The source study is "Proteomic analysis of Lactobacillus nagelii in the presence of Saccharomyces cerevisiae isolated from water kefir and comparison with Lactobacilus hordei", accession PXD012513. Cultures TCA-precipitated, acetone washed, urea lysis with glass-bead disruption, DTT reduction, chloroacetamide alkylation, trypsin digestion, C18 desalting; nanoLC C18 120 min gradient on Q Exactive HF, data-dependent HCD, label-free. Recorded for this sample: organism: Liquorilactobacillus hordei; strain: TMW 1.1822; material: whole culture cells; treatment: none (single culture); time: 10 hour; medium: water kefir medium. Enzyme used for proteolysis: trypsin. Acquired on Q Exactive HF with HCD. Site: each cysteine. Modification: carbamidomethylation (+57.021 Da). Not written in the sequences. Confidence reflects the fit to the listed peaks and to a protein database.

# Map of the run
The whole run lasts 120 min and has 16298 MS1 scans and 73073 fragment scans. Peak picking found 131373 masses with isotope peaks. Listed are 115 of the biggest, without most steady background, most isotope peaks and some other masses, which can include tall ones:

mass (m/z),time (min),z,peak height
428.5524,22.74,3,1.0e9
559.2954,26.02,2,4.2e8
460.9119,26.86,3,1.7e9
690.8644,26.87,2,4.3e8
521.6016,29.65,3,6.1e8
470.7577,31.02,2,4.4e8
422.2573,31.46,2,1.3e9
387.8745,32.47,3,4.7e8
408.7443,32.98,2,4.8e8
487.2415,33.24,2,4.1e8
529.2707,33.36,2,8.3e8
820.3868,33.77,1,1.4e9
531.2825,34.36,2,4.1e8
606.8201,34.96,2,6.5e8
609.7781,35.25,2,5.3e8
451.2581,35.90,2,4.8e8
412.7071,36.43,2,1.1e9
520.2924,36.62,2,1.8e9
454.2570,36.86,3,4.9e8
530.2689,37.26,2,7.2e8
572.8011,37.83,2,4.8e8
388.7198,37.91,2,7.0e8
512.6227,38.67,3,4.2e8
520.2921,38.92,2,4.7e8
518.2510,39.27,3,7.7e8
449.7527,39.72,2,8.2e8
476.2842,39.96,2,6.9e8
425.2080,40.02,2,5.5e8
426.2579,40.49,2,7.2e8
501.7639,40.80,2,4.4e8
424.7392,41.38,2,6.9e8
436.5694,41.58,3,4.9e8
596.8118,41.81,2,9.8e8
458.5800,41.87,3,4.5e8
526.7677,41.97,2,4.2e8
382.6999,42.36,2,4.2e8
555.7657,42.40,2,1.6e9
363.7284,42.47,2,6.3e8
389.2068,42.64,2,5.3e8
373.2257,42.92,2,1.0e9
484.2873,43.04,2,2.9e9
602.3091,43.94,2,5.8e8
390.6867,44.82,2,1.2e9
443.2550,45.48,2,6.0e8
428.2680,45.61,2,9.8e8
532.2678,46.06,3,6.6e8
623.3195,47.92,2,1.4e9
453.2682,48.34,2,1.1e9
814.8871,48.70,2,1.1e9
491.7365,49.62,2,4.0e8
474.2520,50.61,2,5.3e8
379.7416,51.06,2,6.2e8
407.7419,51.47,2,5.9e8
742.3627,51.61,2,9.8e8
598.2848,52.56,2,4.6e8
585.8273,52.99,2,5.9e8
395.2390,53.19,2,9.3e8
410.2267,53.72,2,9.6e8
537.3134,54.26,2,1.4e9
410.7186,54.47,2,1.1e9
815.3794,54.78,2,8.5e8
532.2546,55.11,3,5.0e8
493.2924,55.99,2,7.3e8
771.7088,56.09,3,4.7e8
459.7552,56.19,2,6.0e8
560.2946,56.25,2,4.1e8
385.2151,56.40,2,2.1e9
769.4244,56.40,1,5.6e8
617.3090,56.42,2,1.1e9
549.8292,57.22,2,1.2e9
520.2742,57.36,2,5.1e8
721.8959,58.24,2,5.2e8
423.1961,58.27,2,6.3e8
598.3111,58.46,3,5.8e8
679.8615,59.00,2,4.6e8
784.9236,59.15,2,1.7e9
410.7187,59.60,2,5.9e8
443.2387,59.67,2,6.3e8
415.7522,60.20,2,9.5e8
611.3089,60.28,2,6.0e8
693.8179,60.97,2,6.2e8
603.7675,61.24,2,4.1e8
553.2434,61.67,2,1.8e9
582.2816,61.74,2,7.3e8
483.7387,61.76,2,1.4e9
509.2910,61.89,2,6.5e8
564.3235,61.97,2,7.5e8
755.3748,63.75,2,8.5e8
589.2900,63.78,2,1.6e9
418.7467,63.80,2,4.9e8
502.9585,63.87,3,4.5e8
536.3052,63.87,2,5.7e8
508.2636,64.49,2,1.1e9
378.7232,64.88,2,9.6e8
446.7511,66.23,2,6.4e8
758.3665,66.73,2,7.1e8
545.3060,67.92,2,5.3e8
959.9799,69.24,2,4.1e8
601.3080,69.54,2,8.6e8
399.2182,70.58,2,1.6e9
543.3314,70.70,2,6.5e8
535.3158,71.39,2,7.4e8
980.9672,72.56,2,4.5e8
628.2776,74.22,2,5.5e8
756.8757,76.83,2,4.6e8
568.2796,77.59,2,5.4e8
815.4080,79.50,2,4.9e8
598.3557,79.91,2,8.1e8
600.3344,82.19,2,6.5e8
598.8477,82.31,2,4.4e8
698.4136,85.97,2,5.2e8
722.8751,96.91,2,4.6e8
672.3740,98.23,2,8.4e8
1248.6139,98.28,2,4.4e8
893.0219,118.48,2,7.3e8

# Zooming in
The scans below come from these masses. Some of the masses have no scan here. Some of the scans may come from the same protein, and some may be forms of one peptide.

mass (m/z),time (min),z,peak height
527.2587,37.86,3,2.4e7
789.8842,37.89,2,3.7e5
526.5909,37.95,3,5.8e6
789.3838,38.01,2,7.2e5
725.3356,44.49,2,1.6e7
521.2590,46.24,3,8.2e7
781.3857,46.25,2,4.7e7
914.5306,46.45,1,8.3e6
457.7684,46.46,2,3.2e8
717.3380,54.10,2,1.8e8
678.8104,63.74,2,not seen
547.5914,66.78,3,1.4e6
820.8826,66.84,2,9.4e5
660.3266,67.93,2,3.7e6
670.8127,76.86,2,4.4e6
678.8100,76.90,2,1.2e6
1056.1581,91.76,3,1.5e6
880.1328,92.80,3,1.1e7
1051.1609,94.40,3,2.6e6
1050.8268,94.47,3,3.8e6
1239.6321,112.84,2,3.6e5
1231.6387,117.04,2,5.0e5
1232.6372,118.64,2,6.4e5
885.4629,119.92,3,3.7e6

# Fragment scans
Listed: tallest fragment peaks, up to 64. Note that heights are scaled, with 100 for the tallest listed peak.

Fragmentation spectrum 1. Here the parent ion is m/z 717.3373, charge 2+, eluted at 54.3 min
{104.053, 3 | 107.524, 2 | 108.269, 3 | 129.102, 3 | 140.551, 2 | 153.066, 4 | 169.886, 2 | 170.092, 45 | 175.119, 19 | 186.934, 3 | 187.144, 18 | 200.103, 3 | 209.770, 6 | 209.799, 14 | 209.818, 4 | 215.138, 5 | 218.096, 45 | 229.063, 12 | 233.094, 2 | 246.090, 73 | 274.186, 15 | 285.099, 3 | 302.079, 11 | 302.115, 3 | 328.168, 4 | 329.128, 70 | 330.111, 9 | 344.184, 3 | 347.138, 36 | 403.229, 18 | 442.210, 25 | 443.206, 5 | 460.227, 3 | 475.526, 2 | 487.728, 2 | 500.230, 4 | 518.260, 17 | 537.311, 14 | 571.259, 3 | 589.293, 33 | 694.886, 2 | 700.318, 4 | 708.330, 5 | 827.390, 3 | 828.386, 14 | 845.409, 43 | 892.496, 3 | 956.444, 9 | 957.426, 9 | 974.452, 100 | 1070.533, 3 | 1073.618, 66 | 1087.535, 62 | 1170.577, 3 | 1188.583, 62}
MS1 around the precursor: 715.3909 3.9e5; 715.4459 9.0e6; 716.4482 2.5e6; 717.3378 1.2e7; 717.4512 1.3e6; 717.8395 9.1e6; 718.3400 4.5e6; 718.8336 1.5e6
Sequence: NMTIEQQADEVR
Match confidence: firm
Close rivals: n/a
Source protein: Inosine-5'-monophosphate dehydrogenase (guaB, A0A3Q8CZ81, Liquorilactobacillus hordei)
Identified fragments: 104.053 = immonium M, 175.119 = y1, 187.144 = int. TI-CO, 200.103 = int. QA, 215.138 = int. TI, 218.096 = a2, 229.063 = b2-NH3, 233.094 = int. MT, 246.090 = b2, 274.186 = y2, 329.128 = b3-H2O, 330.111 = b3-NH3, 344.184 = int. TIE, 347.138 = b3, 403.229 = y3, 442.210 = b4-H2O, 460.227 = b4, 487.728 = y8 2+, 518.260 = y4, 571.259 = b5-H2O, 589.293 = y5, 700.318 = y6-NH3, 708.330 = precursor-H2O 2+, 828.386 = y7-NH3, 845.409 = y7, 956.444 = y8-H2O, 957.426 = y8-NH3, 974.452 = y8, 1087.535 = y9, 1170.577 = y10-H2O, 1188.583 = y10

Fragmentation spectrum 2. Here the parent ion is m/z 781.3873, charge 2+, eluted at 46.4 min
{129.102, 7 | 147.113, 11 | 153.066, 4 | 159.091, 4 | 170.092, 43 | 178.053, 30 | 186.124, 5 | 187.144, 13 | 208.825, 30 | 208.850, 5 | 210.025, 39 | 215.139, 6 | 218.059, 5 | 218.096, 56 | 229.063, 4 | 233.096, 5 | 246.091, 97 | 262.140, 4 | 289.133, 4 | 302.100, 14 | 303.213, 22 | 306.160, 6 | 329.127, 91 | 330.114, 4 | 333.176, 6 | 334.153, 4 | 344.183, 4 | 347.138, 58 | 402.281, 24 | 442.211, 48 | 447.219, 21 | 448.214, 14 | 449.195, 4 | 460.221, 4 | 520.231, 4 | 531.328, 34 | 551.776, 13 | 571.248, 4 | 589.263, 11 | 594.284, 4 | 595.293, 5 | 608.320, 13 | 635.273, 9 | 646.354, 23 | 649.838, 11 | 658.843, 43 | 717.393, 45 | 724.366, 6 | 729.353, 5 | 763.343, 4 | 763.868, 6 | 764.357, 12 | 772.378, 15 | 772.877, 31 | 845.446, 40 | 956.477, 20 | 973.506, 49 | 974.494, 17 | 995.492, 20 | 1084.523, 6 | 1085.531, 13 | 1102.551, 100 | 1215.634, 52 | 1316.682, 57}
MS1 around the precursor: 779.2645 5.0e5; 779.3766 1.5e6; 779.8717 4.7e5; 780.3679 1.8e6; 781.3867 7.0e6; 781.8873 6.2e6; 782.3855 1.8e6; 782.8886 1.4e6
Relative to scan 1, the neutral mass is about 128.10 Da heavier. The peaks in common include that scan's b2, b3 and b4. Shifted by that mass: that scan's y1 to 303.213 (y2 here), y2 to 402.281 (y3 here), y3 to 531.328 (y4 here), y4 to 646.354 (y5 here), y5 to 717.393 (y6 here).
Sequence: NMTIEQQADEVRK
Match confidence: firm
Close rivals: n/a
Source protein: Inosine-5'-monophosphate dehydrogenase (guaB, A0A3Q8CZ81, Liquorilactobacillus hordei)
Identified fragments: 129.102 = y1-H2O, 147.113 = y1, 187.144 = int. TI-CO, 215.139 = int. TI, 218.096 = a2, 229.063 = b2-NH3, 233.096 = int. MT, 246.091 = b2, 303.213 = y2, 329.127 = b3-H2O, 330.114 = b3-NH3, 344.183 = int. TIE, 347.138 = b3, 402.281 = y3, 442.211 = b4-H2O, 460.221 = b4, 531.328 = y4, 551.776 = y9 2+, 571.248 = b5-H2O, 589.263 = b5, 608.320 = y10 2+, 646.354 = y5, 649.838 = y11-H2O 2+, 658.843 = y11 2+, 717.393 = y6, 724.366 = y12 2+, 772.378 = precursor-H2O 2+, 772.877 = precursor-NH3 2+, 845.446 = y7, 956.477 = y8-NH3, 973.506 = y8, 1084.523 = y9-H2O, 1085.531 = y9-NH3, 1102.551 = y9, 1215.634 = y10, 1316.682 = y11

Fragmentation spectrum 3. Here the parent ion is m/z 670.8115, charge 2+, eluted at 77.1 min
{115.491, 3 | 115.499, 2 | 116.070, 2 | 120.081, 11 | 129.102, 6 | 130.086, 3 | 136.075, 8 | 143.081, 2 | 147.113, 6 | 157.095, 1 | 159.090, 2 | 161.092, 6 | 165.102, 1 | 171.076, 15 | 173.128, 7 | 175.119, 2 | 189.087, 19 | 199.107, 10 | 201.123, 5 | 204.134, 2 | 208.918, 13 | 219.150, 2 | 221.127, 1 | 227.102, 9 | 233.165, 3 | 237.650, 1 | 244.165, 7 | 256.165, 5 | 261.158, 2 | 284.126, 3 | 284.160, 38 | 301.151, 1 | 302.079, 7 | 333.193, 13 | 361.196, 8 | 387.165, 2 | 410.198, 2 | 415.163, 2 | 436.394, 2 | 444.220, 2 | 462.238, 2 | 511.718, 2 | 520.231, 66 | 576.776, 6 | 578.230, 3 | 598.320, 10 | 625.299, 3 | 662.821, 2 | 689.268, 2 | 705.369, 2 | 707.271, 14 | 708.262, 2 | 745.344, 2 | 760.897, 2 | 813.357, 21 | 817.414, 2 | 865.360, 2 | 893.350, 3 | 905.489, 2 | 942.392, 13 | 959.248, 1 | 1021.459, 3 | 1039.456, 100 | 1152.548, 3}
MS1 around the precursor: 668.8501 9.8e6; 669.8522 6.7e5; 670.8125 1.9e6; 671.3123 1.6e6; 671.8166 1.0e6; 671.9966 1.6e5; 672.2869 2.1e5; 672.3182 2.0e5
Sequence: STIPEGMYEWK
Match confidence: firm
Close rivals: n/a
Source protein: Ribonucleoside-diphosphate reductase (BSQ49_02845, A0A3Q8CZF3, Liquorilactobacillus hordei)
Identified fragments: 129.102 = y1-H2O, 130.086 = y1-NH3, 136.075 = immonium Y, 147.113 = y1, 159.090 = immonium W, 161.092 = a2, 171.076 = b2-H2O, 189.087 = b2, 199.107 = int. PE-CO, 227.102 = int. PE, 284.126 = int. PEG, 284.160 = b3-H2O, 333.193 = y2, 415.163 = int. PEGM, 444.220 = y3-H2O, 462.238 = y3, 511.718 = y8-NH3 2+, 520.231 = y8 2+, 576.776 = y9 2+, 578.230 = int. PEGMY, 625.299 = y4, 707.271 = int. PEGMYE, 813.357 = y6, 942.392 = y7, 1021.459 = y8-H2O, 1039.456 = y8, 1152.548 = y9

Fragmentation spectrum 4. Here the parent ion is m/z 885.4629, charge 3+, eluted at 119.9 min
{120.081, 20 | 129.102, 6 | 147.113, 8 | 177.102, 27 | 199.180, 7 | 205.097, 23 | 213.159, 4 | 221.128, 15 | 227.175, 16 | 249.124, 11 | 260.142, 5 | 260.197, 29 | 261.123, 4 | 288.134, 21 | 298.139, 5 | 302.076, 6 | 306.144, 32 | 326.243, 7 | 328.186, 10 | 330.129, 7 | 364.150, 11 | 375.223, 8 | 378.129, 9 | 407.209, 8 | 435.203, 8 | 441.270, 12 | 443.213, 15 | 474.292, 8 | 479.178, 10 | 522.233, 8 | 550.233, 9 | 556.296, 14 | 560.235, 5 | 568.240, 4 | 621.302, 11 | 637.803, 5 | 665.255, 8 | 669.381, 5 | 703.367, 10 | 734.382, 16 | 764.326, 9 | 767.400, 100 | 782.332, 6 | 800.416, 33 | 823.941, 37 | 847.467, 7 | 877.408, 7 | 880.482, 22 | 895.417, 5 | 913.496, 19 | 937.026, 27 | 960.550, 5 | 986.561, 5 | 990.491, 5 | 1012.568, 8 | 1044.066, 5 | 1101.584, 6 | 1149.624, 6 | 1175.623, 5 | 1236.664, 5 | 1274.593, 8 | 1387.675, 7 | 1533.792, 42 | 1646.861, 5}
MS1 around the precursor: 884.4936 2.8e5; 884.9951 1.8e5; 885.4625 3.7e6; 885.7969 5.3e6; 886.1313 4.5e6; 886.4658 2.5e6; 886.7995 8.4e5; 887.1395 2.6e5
Sequence: GFTFDDVLLIPAESHVLPNDVDLK
Match confidence: firm
Close rivals: n/a
Source protein: Inosine-5'-monophosphate dehydrogenase (guaB, A0A3Q8CZ81, Liquorilactobacillus hordei)
Identified fragments: 120.081 = immonium F, 129.102 = y1-H2O, 147.113 = y1, 177.102 = a2, 199.180 = int. LL-CO, 205.097 = b2, 213.159 = int. VL, 221.128 = int. FT-CO, 227.175 = int. LL, 249.124 = int. FT, 260.197 = y2, 288.134 = b3-H2O, 298.139 = int. PAE, 306.144 = b3, 326.243 = int. VLL, 328.186 = int. DVL, 330.129 = int. DDV, 364.150 = int. TFD, 375.223 = y3, 378.129 = int. FDD, 435.203 = b4-H2O, 441.270 = int. DVLL, 443.213 = int. DDVL, 474.292 = y4, 479.178 = int. TFDD, 522.233 = int. PAESH, 550.233 = b5-H2O, 568.240 = b5, 621.302 = int. PAESHV, 665.255 = b6-H2O, 703.367 = y6, 764.326 = b7-H2O, 767.400 = y14 2+, 782.332 = b7, 800.416 = y7, 823.941 = y15 2+, 877.408 = b8-H2O, 880.482 = y16 2+, 895.417 = b8, 913.496 = y8, 937.026 = y17 2+, 986.561 = y18 2+, 990.491 = b9-H2O, 1012.568 = y9, 1044.066 = y19 2+, 1101.584 = y20 2+, 1149.624 = y10, 1236.664 = y11, 1533.792 = y14, 1646.861 = y15

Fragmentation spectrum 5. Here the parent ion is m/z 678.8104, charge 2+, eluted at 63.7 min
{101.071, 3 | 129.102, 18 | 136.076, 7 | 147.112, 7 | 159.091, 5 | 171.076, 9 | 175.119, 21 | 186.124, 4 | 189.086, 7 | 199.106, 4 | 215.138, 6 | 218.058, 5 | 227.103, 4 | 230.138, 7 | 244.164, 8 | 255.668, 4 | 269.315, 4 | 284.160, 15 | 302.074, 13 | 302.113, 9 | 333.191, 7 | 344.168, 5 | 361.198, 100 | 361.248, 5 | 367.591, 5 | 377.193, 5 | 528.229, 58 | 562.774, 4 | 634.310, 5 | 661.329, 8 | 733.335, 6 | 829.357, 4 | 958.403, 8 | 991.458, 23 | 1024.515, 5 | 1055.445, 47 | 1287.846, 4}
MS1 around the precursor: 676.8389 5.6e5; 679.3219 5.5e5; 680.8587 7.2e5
Compared with scan 3, the neutral mass is about 16.00 Da heavier. The peaks in common include scan 3's b2, y1 and y2. Moved by the same mass, divided by the ion's charge: that scan's y6 to 829.357, y7 to 958.403, y8 to 1055.445, y8 2+ to 528.229.
Sequence: STIPEGM(+15.99)YEWK
Match confidence: firm
Close rivals: n/a
Source protein: Ribonucleoside-diphosphate reductase (BSQ49_02845, A0A3Q8CZF3, Liquorilactobacillus hordei)
Identified fragments: 129.102 = y1-H2O, 136.076 = immonium Y, 147.112 = y1, 159.091 = immonium W, 171.076 = b2-H2O, 189.086 = b2, 284.160 = b3-H2O, 333.191 = y2, 528.229 = y8 2+, 829.357 = y6, 958.403 = y7, 1055.445 = y8

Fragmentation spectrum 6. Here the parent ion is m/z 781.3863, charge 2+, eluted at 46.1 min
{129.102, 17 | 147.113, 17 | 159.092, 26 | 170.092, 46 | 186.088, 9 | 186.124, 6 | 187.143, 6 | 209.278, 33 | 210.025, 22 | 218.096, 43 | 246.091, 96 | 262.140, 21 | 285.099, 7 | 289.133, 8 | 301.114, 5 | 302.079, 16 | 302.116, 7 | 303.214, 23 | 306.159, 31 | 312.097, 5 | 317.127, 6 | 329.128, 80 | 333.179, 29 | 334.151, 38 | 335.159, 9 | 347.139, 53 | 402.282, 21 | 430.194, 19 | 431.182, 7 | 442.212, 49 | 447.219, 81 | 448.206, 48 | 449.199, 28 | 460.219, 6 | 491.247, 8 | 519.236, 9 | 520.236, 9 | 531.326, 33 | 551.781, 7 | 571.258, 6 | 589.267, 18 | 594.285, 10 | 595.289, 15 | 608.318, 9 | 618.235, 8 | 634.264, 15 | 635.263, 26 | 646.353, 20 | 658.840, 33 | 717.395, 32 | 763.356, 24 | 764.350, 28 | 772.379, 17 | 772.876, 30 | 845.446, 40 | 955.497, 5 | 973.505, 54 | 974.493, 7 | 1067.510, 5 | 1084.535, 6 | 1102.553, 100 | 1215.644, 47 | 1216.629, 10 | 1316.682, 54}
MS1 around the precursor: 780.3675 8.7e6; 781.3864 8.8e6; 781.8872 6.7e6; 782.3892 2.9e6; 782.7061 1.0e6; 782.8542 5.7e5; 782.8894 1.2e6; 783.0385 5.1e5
Same precursor as scan 2 and at about the same time. Recurring here: scan 2's y7, y8, y9, y9 2+, y10, y10 2+, y11 and y11 2+.
Sequence: NMTIEQQADEVRK
Match confidence: firm
Close rivals: n/a
Source protein: Inosine-5'-monophosphate dehydrogenase (guaB, A0A3Q8CZ81, Liquorilactobacillus hordei)
Identified fragments: 129.102 = y1-H2O, 147.113 = y1, 218.096 = a2, 246.091 = b2, 303.214 = y2, 329.128 = b3-H2O, 347.139 = b3, 402.282 = y3, 442.212 = b4-H2O, 460.219 = b4, 531.326 = y4, 551.781 = y9 2+, 571.258 = b5-H2O, 589.267 = b5, 608.318 = y10 2+, 646.353 = y5, 658.840 = y11 2+, 717.395 = y6, 772.379 = precursor-H2O 2+, 772.876 = precursor-NH3 2+, 845.446 = y7, 955.497 = y8-H2O, 973.505 = y8, 1084.535 = y9-H2O, 1102.553 = y9, 1215.644 = y10, 1316.682 = y11

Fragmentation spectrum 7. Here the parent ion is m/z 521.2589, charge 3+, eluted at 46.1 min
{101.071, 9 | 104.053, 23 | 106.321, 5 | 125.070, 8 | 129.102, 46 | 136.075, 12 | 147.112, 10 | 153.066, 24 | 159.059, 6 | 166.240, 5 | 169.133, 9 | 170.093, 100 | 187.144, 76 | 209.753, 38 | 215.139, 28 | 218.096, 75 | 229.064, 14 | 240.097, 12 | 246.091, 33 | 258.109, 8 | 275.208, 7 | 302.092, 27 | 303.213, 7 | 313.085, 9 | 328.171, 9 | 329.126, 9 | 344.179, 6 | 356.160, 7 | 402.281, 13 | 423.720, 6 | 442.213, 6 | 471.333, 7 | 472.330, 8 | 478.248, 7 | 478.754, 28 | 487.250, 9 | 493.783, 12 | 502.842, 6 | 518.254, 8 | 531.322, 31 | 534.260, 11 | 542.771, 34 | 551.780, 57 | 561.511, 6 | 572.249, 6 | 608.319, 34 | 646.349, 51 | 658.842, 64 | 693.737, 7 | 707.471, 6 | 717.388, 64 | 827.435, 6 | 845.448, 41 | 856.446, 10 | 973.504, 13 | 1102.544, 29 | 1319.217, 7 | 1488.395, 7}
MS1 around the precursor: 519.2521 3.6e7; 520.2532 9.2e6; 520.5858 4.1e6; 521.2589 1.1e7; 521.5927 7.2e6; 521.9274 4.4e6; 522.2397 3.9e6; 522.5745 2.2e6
The same neutral mass as scan 6, at another charge and at about the same time. Shared peaks include scan 6's y5, y6, y7, y8, y9, y9 2+, y10 2+ and y11 2+.
Sequence: NMTIEQQADEVRK
Match confidence: firm
Close rivals: n/a
Source protein: Inosine-5'-monophosphate dehydrogenase (guaB, A0A3Q8CZ81, Liquorilactobacillus hordei)
Identified fragments: 101.071 = immonium Q, 104.053 = immonium M, 129.102 = y1-H2O, 147.112 = y1, 187.144 = int. TI-CO, 215.139 = int. TI, 218.096 = a2, 229.064 = b2-NH3, 240.097 = int. EQ-H2O, 246.091 = b2, 258.109 = int. EQ, 303.213 = y2, 329.126 = b3-H2O, 344.179 = int. TIE, 402.281 = y3, 442.213 = b4-H2O, 478.248 = y8-H2O 2+, 487.250 = y8 2+, 531.322 = y4, 542.771 = y9-H2O 2+, 551.780 = y9 2+, 608.319 = y10 2+, 646.349 = y5, 658.842 = y11 2+, 717.388 = y6, 827.435 = y7-H2O, 845.448 = y7, 973.504 = y8, 1102.544 = y9

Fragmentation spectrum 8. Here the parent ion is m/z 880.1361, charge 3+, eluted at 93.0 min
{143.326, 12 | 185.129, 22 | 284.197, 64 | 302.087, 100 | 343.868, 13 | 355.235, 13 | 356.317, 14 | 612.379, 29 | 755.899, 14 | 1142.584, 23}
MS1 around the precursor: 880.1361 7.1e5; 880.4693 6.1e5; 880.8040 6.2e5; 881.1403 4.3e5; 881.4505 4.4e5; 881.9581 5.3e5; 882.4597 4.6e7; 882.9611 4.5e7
Sequence: LAVAPN(+0.98)GSISYINDTTASLHPIINR
Match confidence: tentative
Close rivals: LAVAPNGSISYIN(+0.98)DTTASLHPIINR [speculative]
Source protein: Ribonucleoside-diphosphate reductase (BSQ49_02845, A0A3Q8CZF3, Liquorilactobacillus hordei), if the peptide is right
Identified fragments (top candidate): 185.129 = b2, 284.197 = b3, 355.235 = b4, 612.379 = y5, 1142.584 = y21 2+

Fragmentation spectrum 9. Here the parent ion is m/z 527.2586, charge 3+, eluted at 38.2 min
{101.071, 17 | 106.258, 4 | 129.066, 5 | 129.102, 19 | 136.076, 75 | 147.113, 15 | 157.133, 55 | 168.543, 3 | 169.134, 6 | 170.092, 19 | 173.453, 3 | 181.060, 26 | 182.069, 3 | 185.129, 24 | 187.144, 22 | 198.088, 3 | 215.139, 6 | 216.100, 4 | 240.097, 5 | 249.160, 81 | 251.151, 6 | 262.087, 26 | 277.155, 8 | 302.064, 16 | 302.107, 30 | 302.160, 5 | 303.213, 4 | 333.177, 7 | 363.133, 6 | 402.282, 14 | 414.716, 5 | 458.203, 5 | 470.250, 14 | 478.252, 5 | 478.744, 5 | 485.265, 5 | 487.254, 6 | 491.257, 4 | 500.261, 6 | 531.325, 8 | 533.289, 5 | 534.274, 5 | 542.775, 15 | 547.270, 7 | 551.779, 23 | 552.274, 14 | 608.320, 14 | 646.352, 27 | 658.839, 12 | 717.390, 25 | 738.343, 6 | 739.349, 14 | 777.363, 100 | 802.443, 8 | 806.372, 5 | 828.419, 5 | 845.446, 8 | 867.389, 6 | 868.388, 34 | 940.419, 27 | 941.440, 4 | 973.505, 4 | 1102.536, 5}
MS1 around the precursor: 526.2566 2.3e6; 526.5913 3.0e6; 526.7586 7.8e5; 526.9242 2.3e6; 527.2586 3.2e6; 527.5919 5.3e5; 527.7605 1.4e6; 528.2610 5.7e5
Sequence: NM(+15.99)TIEQQADEVRK selected as M+2
Match confidence: firm
Close rivals: n/a
Source protein: Inosine-5'-monophosphate dehydrogenase (guaB, A0A3Q8CZ81, Liquorilactobacillus hordei)
Identified fragments: 101.071 = immonium Q, 129.102 = y1-H2O, 147.113 = y1, 198.088 = b2-CH4SO, 262.087 = b2, 303.213 = y2, 363.133 = b3, 402.282 = y3, 414.716 = y7-NH3 2+, 458.203 = b4-H2O, 478.252 = y8-H2O 2+, 478.744 = y8-NH3 2+, 487.254 = y8 2+, 531.325 = y4, 542.775 = y9-H2O 2+, 551.779 = y9 2+, 608.320 = y10 2+, 646.352 = y5, 658.839 = y11 2+, 717.390 = y6, 828.419 = y7-NH3, 845.446 = y7, 973.505 = y8

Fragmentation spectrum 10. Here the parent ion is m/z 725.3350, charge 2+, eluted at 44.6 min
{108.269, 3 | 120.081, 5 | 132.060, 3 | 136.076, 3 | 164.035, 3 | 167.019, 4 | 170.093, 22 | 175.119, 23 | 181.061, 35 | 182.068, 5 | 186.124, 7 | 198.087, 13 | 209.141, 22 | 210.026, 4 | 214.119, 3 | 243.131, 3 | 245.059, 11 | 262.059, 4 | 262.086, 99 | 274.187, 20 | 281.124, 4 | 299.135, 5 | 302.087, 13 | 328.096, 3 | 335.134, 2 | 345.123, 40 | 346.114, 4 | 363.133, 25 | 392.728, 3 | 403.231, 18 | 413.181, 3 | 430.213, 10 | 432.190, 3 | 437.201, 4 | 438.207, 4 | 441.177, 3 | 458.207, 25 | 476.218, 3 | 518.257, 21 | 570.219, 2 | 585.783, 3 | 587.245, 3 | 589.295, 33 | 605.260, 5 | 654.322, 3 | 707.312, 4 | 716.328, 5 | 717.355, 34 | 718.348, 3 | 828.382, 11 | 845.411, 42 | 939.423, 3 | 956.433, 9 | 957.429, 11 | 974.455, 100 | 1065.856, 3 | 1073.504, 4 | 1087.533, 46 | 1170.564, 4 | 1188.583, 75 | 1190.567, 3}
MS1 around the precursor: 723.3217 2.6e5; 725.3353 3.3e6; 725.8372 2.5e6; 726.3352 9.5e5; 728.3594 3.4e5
Against scan 1, this peptide measures about 16.00 Da heavier. Shared peaks include that scan's y2, y3, y4, y5, y7, y8, y9 and y10. Shifted by that mass: that scan's b2 to 262.086, b3 to 363.133, b4 to 476.218.
Sequence: NM(+15.99)TIEQQADEVR
Match confidence: firm
Close rivals: n/a
Source protein: Inosine-5'-monophosphate dehydrogenase (guaB, A0A3Q8CZ81, Liquorilactobacillus hordei)
Identified fragments: 175.119 = y1, 198.087 = b2-CH4SO, 245.059 = b2-NH3, 262.086 = b2, 274.187 = y2, 299.135 = b3-CH4SO, 335.134 = a3, 345.123 = b3-H2O, 363.133 = b3, 403.231 = y3, 458.207 = b4-H2O, 476.218 = b4, 518.257 = y4, 587.245 = b5-H2O, 589.295 = y5, 605.260 = b5, 716.328 = precursor-H2O 2+, 717.355 = y6, 828.382 = y7-NH3, 845.411 = y7, 957.429 = y8-NH3, 974.455 = y8, 1087.533 = y9, 1188.583 = y10

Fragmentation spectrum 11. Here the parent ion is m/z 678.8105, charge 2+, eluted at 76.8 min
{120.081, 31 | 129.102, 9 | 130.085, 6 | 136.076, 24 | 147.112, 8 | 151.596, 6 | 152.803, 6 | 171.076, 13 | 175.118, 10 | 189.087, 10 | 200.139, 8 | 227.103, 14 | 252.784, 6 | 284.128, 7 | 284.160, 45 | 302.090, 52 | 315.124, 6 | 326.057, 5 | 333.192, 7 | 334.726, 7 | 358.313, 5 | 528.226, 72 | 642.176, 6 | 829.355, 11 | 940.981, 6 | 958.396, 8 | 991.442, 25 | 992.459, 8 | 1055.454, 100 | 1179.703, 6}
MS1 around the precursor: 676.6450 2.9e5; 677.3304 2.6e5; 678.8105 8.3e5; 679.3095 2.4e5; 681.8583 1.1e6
Same precursor as scan 5, but 13 min later. The peaks in common include that scan's b2, y1, y2, y6, y7, y8 and y8 2+.
Sequence: STIPEGM(+15.99)YEWK
Match confidence: firm
Close rivals: n/a
Source protein: Ribonucleoside-diphosphate reductase (BSQ49_02845, A0A3Q8CZF3, Liquorilactobacillus hordei)
Identified fragments: 129.102 = y1-H2O, 130.085 = y1-NH3, 136.076 = immonium Y, 147.112 = y1, 171.076 = b2-H2O, 189.087 = b2, 227.103 = int. PE, 284.160 = b3-H2O, 333.192 = y2, 528.226 = y8 2+, 829.355 = y6, 958.396 = y7, 1055.454 = y8

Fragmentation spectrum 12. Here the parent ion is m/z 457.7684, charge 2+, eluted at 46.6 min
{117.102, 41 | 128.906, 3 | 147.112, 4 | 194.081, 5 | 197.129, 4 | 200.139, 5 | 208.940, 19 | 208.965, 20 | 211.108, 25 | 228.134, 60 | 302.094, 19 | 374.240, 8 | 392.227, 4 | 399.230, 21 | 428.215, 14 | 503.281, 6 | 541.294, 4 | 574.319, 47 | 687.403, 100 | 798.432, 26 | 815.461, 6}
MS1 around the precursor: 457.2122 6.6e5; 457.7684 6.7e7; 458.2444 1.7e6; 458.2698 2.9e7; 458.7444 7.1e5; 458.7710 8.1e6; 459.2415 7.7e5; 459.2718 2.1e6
Sequence: VQLAENIK
Match confidence: firm
Close rivals: n/a
Source protein: Inosine-5'-monophosphate dehydrogenase (guaB, A0A3Q8CZ81, Liquorilactobacillus hordei)
Identified fragments: 147.112 = y1, 200.139 = a2, 211.108 = b2-NH3, 228.134 = b2, 374.240 = y3, 399.230 = y7-H2O 2+, 428.215 = int. LAEN, 503.281 = y4, 541.294 = b5, 574.319 = y5, 687.403 = y6, 798.432 = y7-NH3, 815.461 = y7

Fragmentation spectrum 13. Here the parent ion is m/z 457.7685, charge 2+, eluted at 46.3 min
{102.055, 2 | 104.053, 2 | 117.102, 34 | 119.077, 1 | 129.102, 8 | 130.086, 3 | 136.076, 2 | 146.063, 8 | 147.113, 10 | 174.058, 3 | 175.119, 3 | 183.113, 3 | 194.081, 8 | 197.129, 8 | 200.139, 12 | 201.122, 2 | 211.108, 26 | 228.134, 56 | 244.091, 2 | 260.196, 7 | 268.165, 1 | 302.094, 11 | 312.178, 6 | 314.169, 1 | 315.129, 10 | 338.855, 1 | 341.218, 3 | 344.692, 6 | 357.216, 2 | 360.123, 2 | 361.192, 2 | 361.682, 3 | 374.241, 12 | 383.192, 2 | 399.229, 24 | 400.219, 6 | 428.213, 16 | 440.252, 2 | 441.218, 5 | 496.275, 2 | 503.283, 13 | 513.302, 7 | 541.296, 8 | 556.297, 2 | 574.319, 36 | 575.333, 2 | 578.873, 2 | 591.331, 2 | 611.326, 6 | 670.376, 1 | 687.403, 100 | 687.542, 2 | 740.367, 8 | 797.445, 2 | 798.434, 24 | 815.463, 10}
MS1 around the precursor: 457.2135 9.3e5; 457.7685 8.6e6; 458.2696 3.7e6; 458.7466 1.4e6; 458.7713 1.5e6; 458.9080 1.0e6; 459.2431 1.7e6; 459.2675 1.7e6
Same precursor as scan 12 and at about the same time. The peaks in common include scan 12's b2, b5, y1, y3, y4, y5, y6 and y7.
Sequence: VQLAENIK
Match confidence: firm
Close rivals: n/a
Source protein: Inosine-5'-monophosphate dehydrogenase (guaB, A0A3Q8CZ81, Liquorilactobacillus hordei)
Identified fragments: 102.055 = immonium E, 129.102 = y1-H2O, 130.086 = y1-NH3, 147.113 = y1, 200.139 = a2, 211.108 = b2-NH3, 228.134 = b2, 244.091 = int. EN, 260.196 = y2, 314.169 = int. LAE, 315.129 = int. AEN, 341.218 = b3, 357.216 = y3-NH3, 374.241 = y3, 399.229 = y7-H2O 2+, 428.213 = int. LAEN, 503.283 = y4, 513.302 = a5, 541.296 = b5, 574.319 = y5, 670.376 = y6-NH3, 687.403 = y6, 797.445 = y7-H2O, 798.434 = y7-NH3, 815.463 = y7

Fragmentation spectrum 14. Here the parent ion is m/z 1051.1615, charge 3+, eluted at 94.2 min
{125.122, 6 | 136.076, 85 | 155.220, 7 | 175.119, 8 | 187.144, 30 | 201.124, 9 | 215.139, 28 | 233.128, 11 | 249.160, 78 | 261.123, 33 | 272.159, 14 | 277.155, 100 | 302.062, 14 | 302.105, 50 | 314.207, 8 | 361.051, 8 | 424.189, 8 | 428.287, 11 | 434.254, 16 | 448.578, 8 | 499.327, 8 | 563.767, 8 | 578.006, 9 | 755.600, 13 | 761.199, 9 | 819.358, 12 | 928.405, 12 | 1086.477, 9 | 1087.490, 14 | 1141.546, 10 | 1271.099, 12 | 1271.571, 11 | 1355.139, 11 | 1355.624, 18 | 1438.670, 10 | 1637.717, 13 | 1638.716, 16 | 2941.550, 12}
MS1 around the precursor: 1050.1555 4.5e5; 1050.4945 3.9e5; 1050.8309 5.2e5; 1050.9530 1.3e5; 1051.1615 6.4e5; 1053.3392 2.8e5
Sequence: IYYPAPYLSNDTIPYYQSAYDTDMRK selected as M+3
Match confidence: tentative
Close rivals: IYYPAPYLSN(+0.98)DTIPYYQSAYDTDMRK selected as M+2 [speculative]
Deamidation and a 13C precursor both add about 1 Da.
Source protein: Ribonucleoside-diphosphate reductase (BSQ49_02845, A0A3Q8CZF3, Liquorilactobacillus hordei)
Identified fragments (top candidate): 136.076 = immonium Y, 187.144 = int. TI-CO, 201.124 = int. LS, 215.139 = int. TI, 233.128 = int. YP-CO, 249.160 = a2, 261.123 = int. YP, 277.155 = b2, 434.254 = y3, 819.358 = y13 2+, 928.405 = y7, 1086.477 = y9, 1087.490 = y9 M+1, 1271.099 = y21 2+, 1355.139 = y23 2+, 1637.717 = y13, 1638.716 = y13 M+1

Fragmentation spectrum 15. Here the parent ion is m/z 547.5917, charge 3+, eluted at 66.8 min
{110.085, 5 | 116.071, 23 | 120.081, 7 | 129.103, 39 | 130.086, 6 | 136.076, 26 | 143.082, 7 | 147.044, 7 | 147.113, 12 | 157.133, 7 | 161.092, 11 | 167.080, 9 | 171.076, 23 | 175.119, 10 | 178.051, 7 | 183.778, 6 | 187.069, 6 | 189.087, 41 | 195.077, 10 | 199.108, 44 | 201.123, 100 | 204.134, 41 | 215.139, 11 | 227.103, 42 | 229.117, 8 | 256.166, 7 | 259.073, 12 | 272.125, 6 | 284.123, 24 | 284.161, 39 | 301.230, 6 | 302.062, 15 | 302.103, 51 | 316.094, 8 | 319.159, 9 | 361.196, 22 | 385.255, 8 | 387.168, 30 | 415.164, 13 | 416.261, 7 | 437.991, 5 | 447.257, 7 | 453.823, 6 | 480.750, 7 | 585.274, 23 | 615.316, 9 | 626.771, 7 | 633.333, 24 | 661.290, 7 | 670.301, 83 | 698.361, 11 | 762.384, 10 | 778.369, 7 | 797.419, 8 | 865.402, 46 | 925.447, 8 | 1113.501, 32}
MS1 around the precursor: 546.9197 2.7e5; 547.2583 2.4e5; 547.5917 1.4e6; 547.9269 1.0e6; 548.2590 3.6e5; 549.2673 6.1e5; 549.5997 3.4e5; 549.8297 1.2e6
Relative to scan 3, this peptide measures about 300.14 Da heavier. The peaks in common include scan 3's b2 and y1. Moved by the same mass, divided by the ion's charge: that scan's y2 to 633.333 (y5 here), y3 to 762.384 (y6 here), y4 to 925.447 (y7 here), y6 to 1113.501 (y9 here), y8 2+ to 670.301 (y11 2+ here).
Sequence: STIPEGMYEWKDGK
Match confidence: firm
Close rivals: n/a
Source protein: Ribonucleoside-diphosphate reductase (BSQ49_02845, A0A3Q8CZF3, Liquorilactobacillus hordei)
Identified fragments: 129.103 = y1-H2O, 130.086 = y1-NH3, 136.076 = immonium Y, 147.113 = y1, 161.092 = a2, 171.076 = b2-H2O, 189.087 = b2, 204.134 = y2, 284.123 = int. PEG, 284.161 = b3-H2O, 319.159 = y3, 415.164 = int. PEGM, 447.257 = y4, 615.316 = y5-H2O, 633.333 = y5, 661.290 = y11-H2O 2+, 670.301 = y11 2+, 762.384 = y6, 925.447 = y7, 1113.501 = y9

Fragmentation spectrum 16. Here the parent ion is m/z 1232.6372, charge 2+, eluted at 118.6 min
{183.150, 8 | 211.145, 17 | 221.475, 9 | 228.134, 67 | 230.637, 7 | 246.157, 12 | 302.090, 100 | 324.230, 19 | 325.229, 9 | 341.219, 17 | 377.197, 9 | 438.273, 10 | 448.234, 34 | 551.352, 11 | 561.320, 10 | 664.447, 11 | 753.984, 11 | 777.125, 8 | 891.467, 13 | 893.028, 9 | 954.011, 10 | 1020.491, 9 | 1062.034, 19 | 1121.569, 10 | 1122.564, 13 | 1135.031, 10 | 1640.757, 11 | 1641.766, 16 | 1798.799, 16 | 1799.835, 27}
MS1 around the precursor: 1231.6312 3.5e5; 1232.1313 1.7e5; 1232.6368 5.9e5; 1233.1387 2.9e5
Sequence: LNIPIISAGM(+15.99)DTVTESATAIAMAR selected as M+2
Match confidence: firm
Close rivals: n/a
Source protein: Inosine-5'-monophosphate dehydrogenase (guaB, A0A3Q8CZ81, Liquorilactobacillus hordei)
Identified fragments: 183.150 = int. IP-CO, 211.145 = int. IP, 228.134 = b2, 246.157 = y2, 324.230 = int. IPI, 341.219 = b3, 377.197 = y3, 438.273 = b4, 448.234 = y4, 551.352 = b5, 561.320 = y5, 664.447 = b6, 891.467 = y9, 1121.569 = y11, 1122.564 = y11 M+1, 1640.757 = y16, 1641.766 = y16 M+1, 1798.799 = y18

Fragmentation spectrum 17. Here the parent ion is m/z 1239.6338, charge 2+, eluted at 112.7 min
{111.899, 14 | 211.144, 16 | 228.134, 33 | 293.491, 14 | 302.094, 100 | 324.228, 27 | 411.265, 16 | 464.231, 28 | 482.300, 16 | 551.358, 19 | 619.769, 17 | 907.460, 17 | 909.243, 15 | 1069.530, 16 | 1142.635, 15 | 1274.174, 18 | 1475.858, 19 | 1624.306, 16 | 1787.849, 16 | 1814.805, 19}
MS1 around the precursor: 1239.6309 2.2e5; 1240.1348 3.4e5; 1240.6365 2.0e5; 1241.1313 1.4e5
Sequence: LNIPIISAGM(+15.99)DTVTESATAIAM(+15.99)AR
Match confidence: good
Close rivals: n/a
Source protein: Inosine-5'-monophosphate dehydrogenase (guaB, A0A3Q8CZ81, Liquorilactobacillus hordei)
Identified fragments: 228.134 = b2, 324.228 = int. IPI, 464.231 = y4, 482.300 = int. PIISA, 551.358 = b5, 907.460 = y9, 1069.530 = y21 2+, 1814.805 = y18

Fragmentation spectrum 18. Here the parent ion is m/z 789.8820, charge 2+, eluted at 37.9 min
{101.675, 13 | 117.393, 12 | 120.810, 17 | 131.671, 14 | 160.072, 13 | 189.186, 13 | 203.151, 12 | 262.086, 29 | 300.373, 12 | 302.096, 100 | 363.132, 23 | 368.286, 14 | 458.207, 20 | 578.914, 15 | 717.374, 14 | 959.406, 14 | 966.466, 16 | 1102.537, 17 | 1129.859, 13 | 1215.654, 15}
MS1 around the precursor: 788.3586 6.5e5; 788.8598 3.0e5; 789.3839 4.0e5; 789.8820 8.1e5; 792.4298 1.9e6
Sequence: NM(+15.99)TIEQQADEVRK selected as M+1
Match confidence: tentative
Close rivals: n/a
Source protein: Inosine-5'-monophosphate dehydrogenase (guaB, A0A3Q8CZ81, Liquorilactobacillus hordei), if the peptide is right
Identified fragments: 262.086 = b2, 363.132 = b3, 458.207 = b4-H2O, 1102.537 = y9, 1215.654 = y10

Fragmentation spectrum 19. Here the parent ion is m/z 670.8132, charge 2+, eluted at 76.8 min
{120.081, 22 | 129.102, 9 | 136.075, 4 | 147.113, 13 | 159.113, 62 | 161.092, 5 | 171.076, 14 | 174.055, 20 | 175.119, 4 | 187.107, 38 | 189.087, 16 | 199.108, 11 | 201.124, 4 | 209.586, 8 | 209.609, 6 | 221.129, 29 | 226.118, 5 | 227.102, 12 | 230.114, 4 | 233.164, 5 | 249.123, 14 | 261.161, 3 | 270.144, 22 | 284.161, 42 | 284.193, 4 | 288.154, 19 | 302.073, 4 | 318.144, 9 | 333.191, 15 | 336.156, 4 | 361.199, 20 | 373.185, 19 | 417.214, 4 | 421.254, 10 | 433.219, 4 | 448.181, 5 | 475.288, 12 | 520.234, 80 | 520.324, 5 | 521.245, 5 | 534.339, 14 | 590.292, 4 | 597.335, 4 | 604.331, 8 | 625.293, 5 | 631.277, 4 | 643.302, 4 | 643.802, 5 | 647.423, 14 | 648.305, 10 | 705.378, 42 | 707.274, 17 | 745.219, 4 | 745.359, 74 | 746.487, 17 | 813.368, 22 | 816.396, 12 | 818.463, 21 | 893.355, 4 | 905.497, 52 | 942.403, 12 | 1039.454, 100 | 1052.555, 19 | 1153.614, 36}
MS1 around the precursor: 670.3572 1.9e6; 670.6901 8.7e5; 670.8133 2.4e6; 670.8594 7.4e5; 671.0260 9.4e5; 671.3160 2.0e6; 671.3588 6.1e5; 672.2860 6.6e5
The same precursor as scan 3 and at about the same time. The peaks in common include scan 3's b2, y1, y2, y4, y7, y8 and y8 2+.
Sequence: STIPEGMYEWK
Match confidence: firm
Close rivals: n/a
Source protein: Ribonucleoside-diphosphate reductase (BSQ49_02845, A0A3Q8CZF3, Liquorilactobacillus hordei)
Identified fragments: 129.102 = y1-H2O, 136.075 = immonium Y, 147.113 = y1, 161.092 = a2, 171.076 = b2-H2O, 189.087 = b2, 284.161 = b3-H2O, 333.191 = y2, 520.234 = y8 2+, 625.293 = y4, 707.274 = int. PEGMYE, 942.403 = y7, 1039.454 = y8
Probable co-eluting peptide: SVTFSITESQLK (2+), giving 187.107 = b2, 288.154 = b3, 475.288 = y4, 604.331 = y5, 705.378 = y6, 818.463 = y7, 905.497 = y8, 1052.555 = y9, 1153.614 = y10

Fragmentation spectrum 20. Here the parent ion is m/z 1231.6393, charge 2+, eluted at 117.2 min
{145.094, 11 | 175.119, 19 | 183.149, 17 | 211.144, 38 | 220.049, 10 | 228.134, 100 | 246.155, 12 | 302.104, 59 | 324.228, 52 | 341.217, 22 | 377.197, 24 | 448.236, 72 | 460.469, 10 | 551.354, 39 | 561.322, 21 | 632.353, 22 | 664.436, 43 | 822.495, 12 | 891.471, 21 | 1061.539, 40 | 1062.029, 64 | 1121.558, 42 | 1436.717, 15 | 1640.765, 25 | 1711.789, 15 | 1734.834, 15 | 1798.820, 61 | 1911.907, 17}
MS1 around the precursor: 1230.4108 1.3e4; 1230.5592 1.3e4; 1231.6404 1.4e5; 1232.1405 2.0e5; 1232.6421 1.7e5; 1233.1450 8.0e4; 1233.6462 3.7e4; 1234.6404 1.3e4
Against scan 17, this peptide measures about 15.99 Da lighter. The peaks in common include that scan's b2 and b5. Moved by the same mass, divided by the ion's charge: scan 17's y4 to 448.236, y9 to 891.471, y18 to 1798.820, y21 2+ to 1061.539.
Sequence: LNIPIISAGM(+15.99)DTVTESATAIAMAR
Match confidence: firm
Close rivals: n/a
Source protein: Inosine-5'-monophosphate dehydrogenase (guaB, A0A3Q8CZ81, Liquorilactobacillus hordei)
Identified fragments: 175.119 = y1, 183.149 = int. IP-CO, 211.144 = int. IP, 228.134 = b2, 246.155 = y2, 324.228 = int. IPI, 341.217 = b3, 377.197 = y3, 448.236 = y4, 551.354 = b5, 561.322 = y5, 632.353 = y6, 664.436 = b6, 822.495 = b8, 891.471 = y9, 1061.539 = y21 2+, 1121.558 = y11, 1436.717 = y14, 1640.765 = y16, 1711.789 = y17, 1734.834 = y18-CH4SO, 1798.820 = y18, 1911.907 = y19

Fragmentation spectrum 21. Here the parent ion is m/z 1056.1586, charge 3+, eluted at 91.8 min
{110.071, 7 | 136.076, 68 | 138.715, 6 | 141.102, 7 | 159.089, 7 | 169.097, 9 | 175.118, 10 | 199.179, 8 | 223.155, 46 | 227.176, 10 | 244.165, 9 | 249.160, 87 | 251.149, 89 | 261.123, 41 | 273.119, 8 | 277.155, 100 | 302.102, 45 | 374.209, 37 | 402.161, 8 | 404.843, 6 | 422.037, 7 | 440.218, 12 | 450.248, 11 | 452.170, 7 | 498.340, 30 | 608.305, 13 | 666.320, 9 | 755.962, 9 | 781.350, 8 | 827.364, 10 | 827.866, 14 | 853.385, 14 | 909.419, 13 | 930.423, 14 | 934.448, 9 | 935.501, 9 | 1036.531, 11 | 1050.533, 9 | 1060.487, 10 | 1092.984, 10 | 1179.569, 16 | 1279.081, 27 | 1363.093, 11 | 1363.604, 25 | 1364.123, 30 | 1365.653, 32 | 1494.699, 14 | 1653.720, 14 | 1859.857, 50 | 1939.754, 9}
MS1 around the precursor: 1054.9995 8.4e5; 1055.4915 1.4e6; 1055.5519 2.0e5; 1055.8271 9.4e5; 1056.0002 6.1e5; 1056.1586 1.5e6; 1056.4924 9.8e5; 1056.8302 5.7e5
Sequence: IYYPAPYLSNDTIPYYQSAYDTDM(+15.99)RK selected as M+2
Match confidence: good
Close rivals: n/a
Source protein: Ribonucleoside-diphosphate reductase (BSQ49_02845, A0A3Q8CZF3, Liquorilactobacillus hordei)
Identified fragments: 136.076 = immonium Y, 249.160 = a2, 277.155 = b2, 374.209 = int. PYL, 440.218 = b3, 450.248 = y3, 608.305 = b5, 666.320 = y5, 781.350 = y6, 827.364 = y13 2+, 827.866 = y13 2+ M+1, 1050.533 = b9-H2O, 1279.081 = y21 2+, 1653.720 = y13

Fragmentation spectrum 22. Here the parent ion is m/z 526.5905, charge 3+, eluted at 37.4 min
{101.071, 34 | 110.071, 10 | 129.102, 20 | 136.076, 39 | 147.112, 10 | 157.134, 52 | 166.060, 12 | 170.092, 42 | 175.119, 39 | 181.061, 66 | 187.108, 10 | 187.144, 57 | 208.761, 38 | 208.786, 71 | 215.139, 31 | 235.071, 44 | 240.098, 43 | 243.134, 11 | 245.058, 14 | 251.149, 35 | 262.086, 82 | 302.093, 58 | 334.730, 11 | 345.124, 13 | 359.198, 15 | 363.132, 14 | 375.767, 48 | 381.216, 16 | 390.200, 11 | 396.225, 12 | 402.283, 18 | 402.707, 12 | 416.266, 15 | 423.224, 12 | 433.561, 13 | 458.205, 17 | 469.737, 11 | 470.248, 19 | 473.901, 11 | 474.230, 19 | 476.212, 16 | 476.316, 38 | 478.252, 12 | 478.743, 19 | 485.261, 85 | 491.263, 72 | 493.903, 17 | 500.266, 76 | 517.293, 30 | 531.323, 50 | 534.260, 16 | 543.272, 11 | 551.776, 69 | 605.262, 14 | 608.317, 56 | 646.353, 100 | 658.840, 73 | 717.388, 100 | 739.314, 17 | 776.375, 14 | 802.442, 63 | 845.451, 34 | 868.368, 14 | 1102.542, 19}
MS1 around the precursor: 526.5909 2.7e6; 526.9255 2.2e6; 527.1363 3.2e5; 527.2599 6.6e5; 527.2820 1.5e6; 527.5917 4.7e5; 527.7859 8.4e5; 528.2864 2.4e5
Compared with scan 2, the neutral mass is about 15.99 Da heavier. The peaks in common include scan 2's y4, y5, y6, y7, y9, y9 2+, y10 2+ and y11 2+. Shifted by that mass: that scan's b2 to 262.086, b3 to 363.132, b4 to 476.212, b5 to 605.262.
Sequence: NM(+15.99)TIEQQADEVRK
Match confidence: firm
Close rivals: n/a
Source protein: Inosine-5'-monophosphate dehydrogenase (guaB, A0A3Q8CZ81, Liquorilactobacillus hordei)
Identified fragments: 101.071 = immonium Q, 129.102 = y1-H2O, 147.112 = y1, 245.058 = b2-NH3, 262.086 = b2, 345.124 = b3-H2O, 359.198 = y6 2+, 363.132 = b3, 402.283 = y3, 423.224 = y7 2+, 458.205 = b4-H2O, 476.212 = b4, 478.252 = y8-H2O 2+, 478.743 = y8-NH3 2+, 531.323 = y4, 543.272 = y9-NH3 2+, 551.776 = y9 2+, 605.262 = b5, 608.317 = y10 2+, 646.353 = y5, 658.840 = y11 2+, 717.388 = y6, 845.451 = y7, 1102.542 = y9

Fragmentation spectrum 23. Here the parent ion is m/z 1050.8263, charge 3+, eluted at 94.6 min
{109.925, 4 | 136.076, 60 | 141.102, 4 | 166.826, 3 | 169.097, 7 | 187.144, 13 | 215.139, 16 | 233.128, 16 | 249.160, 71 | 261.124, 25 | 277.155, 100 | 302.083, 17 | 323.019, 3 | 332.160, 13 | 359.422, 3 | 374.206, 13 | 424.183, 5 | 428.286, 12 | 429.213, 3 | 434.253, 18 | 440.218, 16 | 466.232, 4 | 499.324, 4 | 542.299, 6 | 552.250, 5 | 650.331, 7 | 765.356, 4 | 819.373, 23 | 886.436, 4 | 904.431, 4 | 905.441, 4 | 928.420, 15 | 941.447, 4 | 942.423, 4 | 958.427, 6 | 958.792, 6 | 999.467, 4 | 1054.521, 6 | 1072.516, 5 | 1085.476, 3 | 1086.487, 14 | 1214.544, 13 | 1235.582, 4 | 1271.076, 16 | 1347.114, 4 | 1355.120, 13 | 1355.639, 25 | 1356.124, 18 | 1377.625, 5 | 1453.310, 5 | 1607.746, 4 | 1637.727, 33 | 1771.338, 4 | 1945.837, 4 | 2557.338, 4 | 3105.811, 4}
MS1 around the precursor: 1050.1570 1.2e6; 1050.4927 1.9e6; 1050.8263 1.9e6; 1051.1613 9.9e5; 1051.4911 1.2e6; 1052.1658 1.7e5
Sequence: IYYPAPYLSNDTIPYYQSAYDTDMRK selected as M+2
Match confidence: good
Close rivals: n/a
Source protein: Ribonucleoside-diphosphate reductase (BSQ49_02845, A0A3Q8CZF3, Liquorilactobacillus hordei)
Identified fragments: 136.076 = immonium Y, 141.102 = int. PA-CO, 169.097 = int. PA, 187.144 = int. TI-CO, 215.139 = int. TI, 233.128 = int. YP-CO, 249.160 = a2, 261.124 = int. YP, 277.155 = b2, 332.160 = int. YPA, 374.206 = int. PYL, 429.213 = int. YPAP, 434.253 = y3, 440.218 = b3, 542.299 = int. PAPYL, 650.331 = y5, 765.356 = y6, 819.373 = y13 2+, 928.420 = y7, 999.467 = y8, 1086.487 = y9, 1214.544 = y10, 1271.076 = y21 2+, 1355.120 = y23 2+, 1377.625 = y11, 1637.727 = y13

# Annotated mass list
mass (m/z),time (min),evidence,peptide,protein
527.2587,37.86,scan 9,NM(+15.99)TIEQQADEVRK selected as M+2,guaB
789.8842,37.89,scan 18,NM(+15.99)TIEQQADEVRK selected as M+1 (uncertain),"guaB, if the peptide is right"
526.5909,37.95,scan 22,NM(+15.99)TIEQQADEVRK,guaB
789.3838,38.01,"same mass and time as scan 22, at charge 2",NM(+15.99)TIEQQADEVRK,guaB
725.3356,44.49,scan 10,NM(+15.99)TIEQQADEVR,guaB
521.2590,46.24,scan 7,NMTIEQQADEVRK,guaB
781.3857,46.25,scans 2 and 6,NMTIEQQADEVRK,guaB
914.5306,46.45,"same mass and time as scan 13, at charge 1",VQLAENIK,guaB
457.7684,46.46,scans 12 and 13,VQLAENIK,guaB
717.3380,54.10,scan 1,NMTIEQQADEVR,guaB
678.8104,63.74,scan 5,STIPEGM(+15.99)YEWK,Ribonucleoside-diphosphate reductase (A0A3Q8CZF3)
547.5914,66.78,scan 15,STIPEGMYEWKDGK,Ribonucleoside-diphosphate reductase (A0A3Q8CZF3)
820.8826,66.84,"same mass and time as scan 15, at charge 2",STIPEGMYEWKDGK,Ribonucleoside-diphosphate reductase (A0A3Q8CZF3)
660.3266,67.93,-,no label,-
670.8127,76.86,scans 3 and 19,STIPEGMYEWK,Ribonucleoside-diphosphate reductase (A0A3Q8CZF3)
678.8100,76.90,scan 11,STIPEGM(+15.99)YEWK,Ribonucleoside-diphosphate reductase (A0A3Q8CZF3)
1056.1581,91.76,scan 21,IYYPAPYLSNDTIPYYQSAYDTDM(+15.99)RK selected as M+2,Ribonucleoside-diphosphate reductase (A0A3Q8CZF3)
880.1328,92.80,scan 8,LAVAPN(+0.98)GSISYINDTTASLHPIINR (only a guess),"Ribonucleoside-diphosphate reductase (A0A3Q8CZF3), if the peptide is right"
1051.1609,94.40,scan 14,IYYPAPYLSNDTIPYYQSAYDTDMRK selected as M+3 (uncertain),Ribonucleoside-diphosphate reductase (A0A3Q8CZF3)
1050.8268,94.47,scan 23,IYYPAPYLSNDTIPYYQSAYDTDMRK selected as M+2,Ribonucleoside-diphosphate reductase (A0A3Q8CZF3)
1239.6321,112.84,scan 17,LNIPIISAGM(+15.99)DTVTESATAIAM(+15.99)AR,guaB
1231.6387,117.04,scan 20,LNIPIISAGM(+15.99)DTVTESATAIAMAR,guaB
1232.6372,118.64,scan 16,LNIPIISAGM(+15.99)DTVTESATAIAMAR selected as M+2,guaB
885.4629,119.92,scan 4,GFTFDDVLLIPAESHVLPNDVDLK,guaB

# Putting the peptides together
- Scans 1, 2, 4, 6, 7, 9, 10, 12, 13, 16, 17, 20 and 22: 5 peptides of Inosine-5'-monophosphate dehydrogenase (guaB, A0A3Q8CZ81, Liquorilactobacillus hordei). These scans cover residues 12-67 and 77-89 of its 494 residues. Scan 18 may belong here too.
- Scans 3, 5, 11, 14, 15, 19, 21 and 23: 3 peptides of Ribonucleoside-diphosphate reductase (BSQ49_02845, A0A3Q8CZF3, Liquorilactobacillus hordei). These scans cover residues 614-639 and 663-676 of its 723 residues. Scan 8 may belong here too.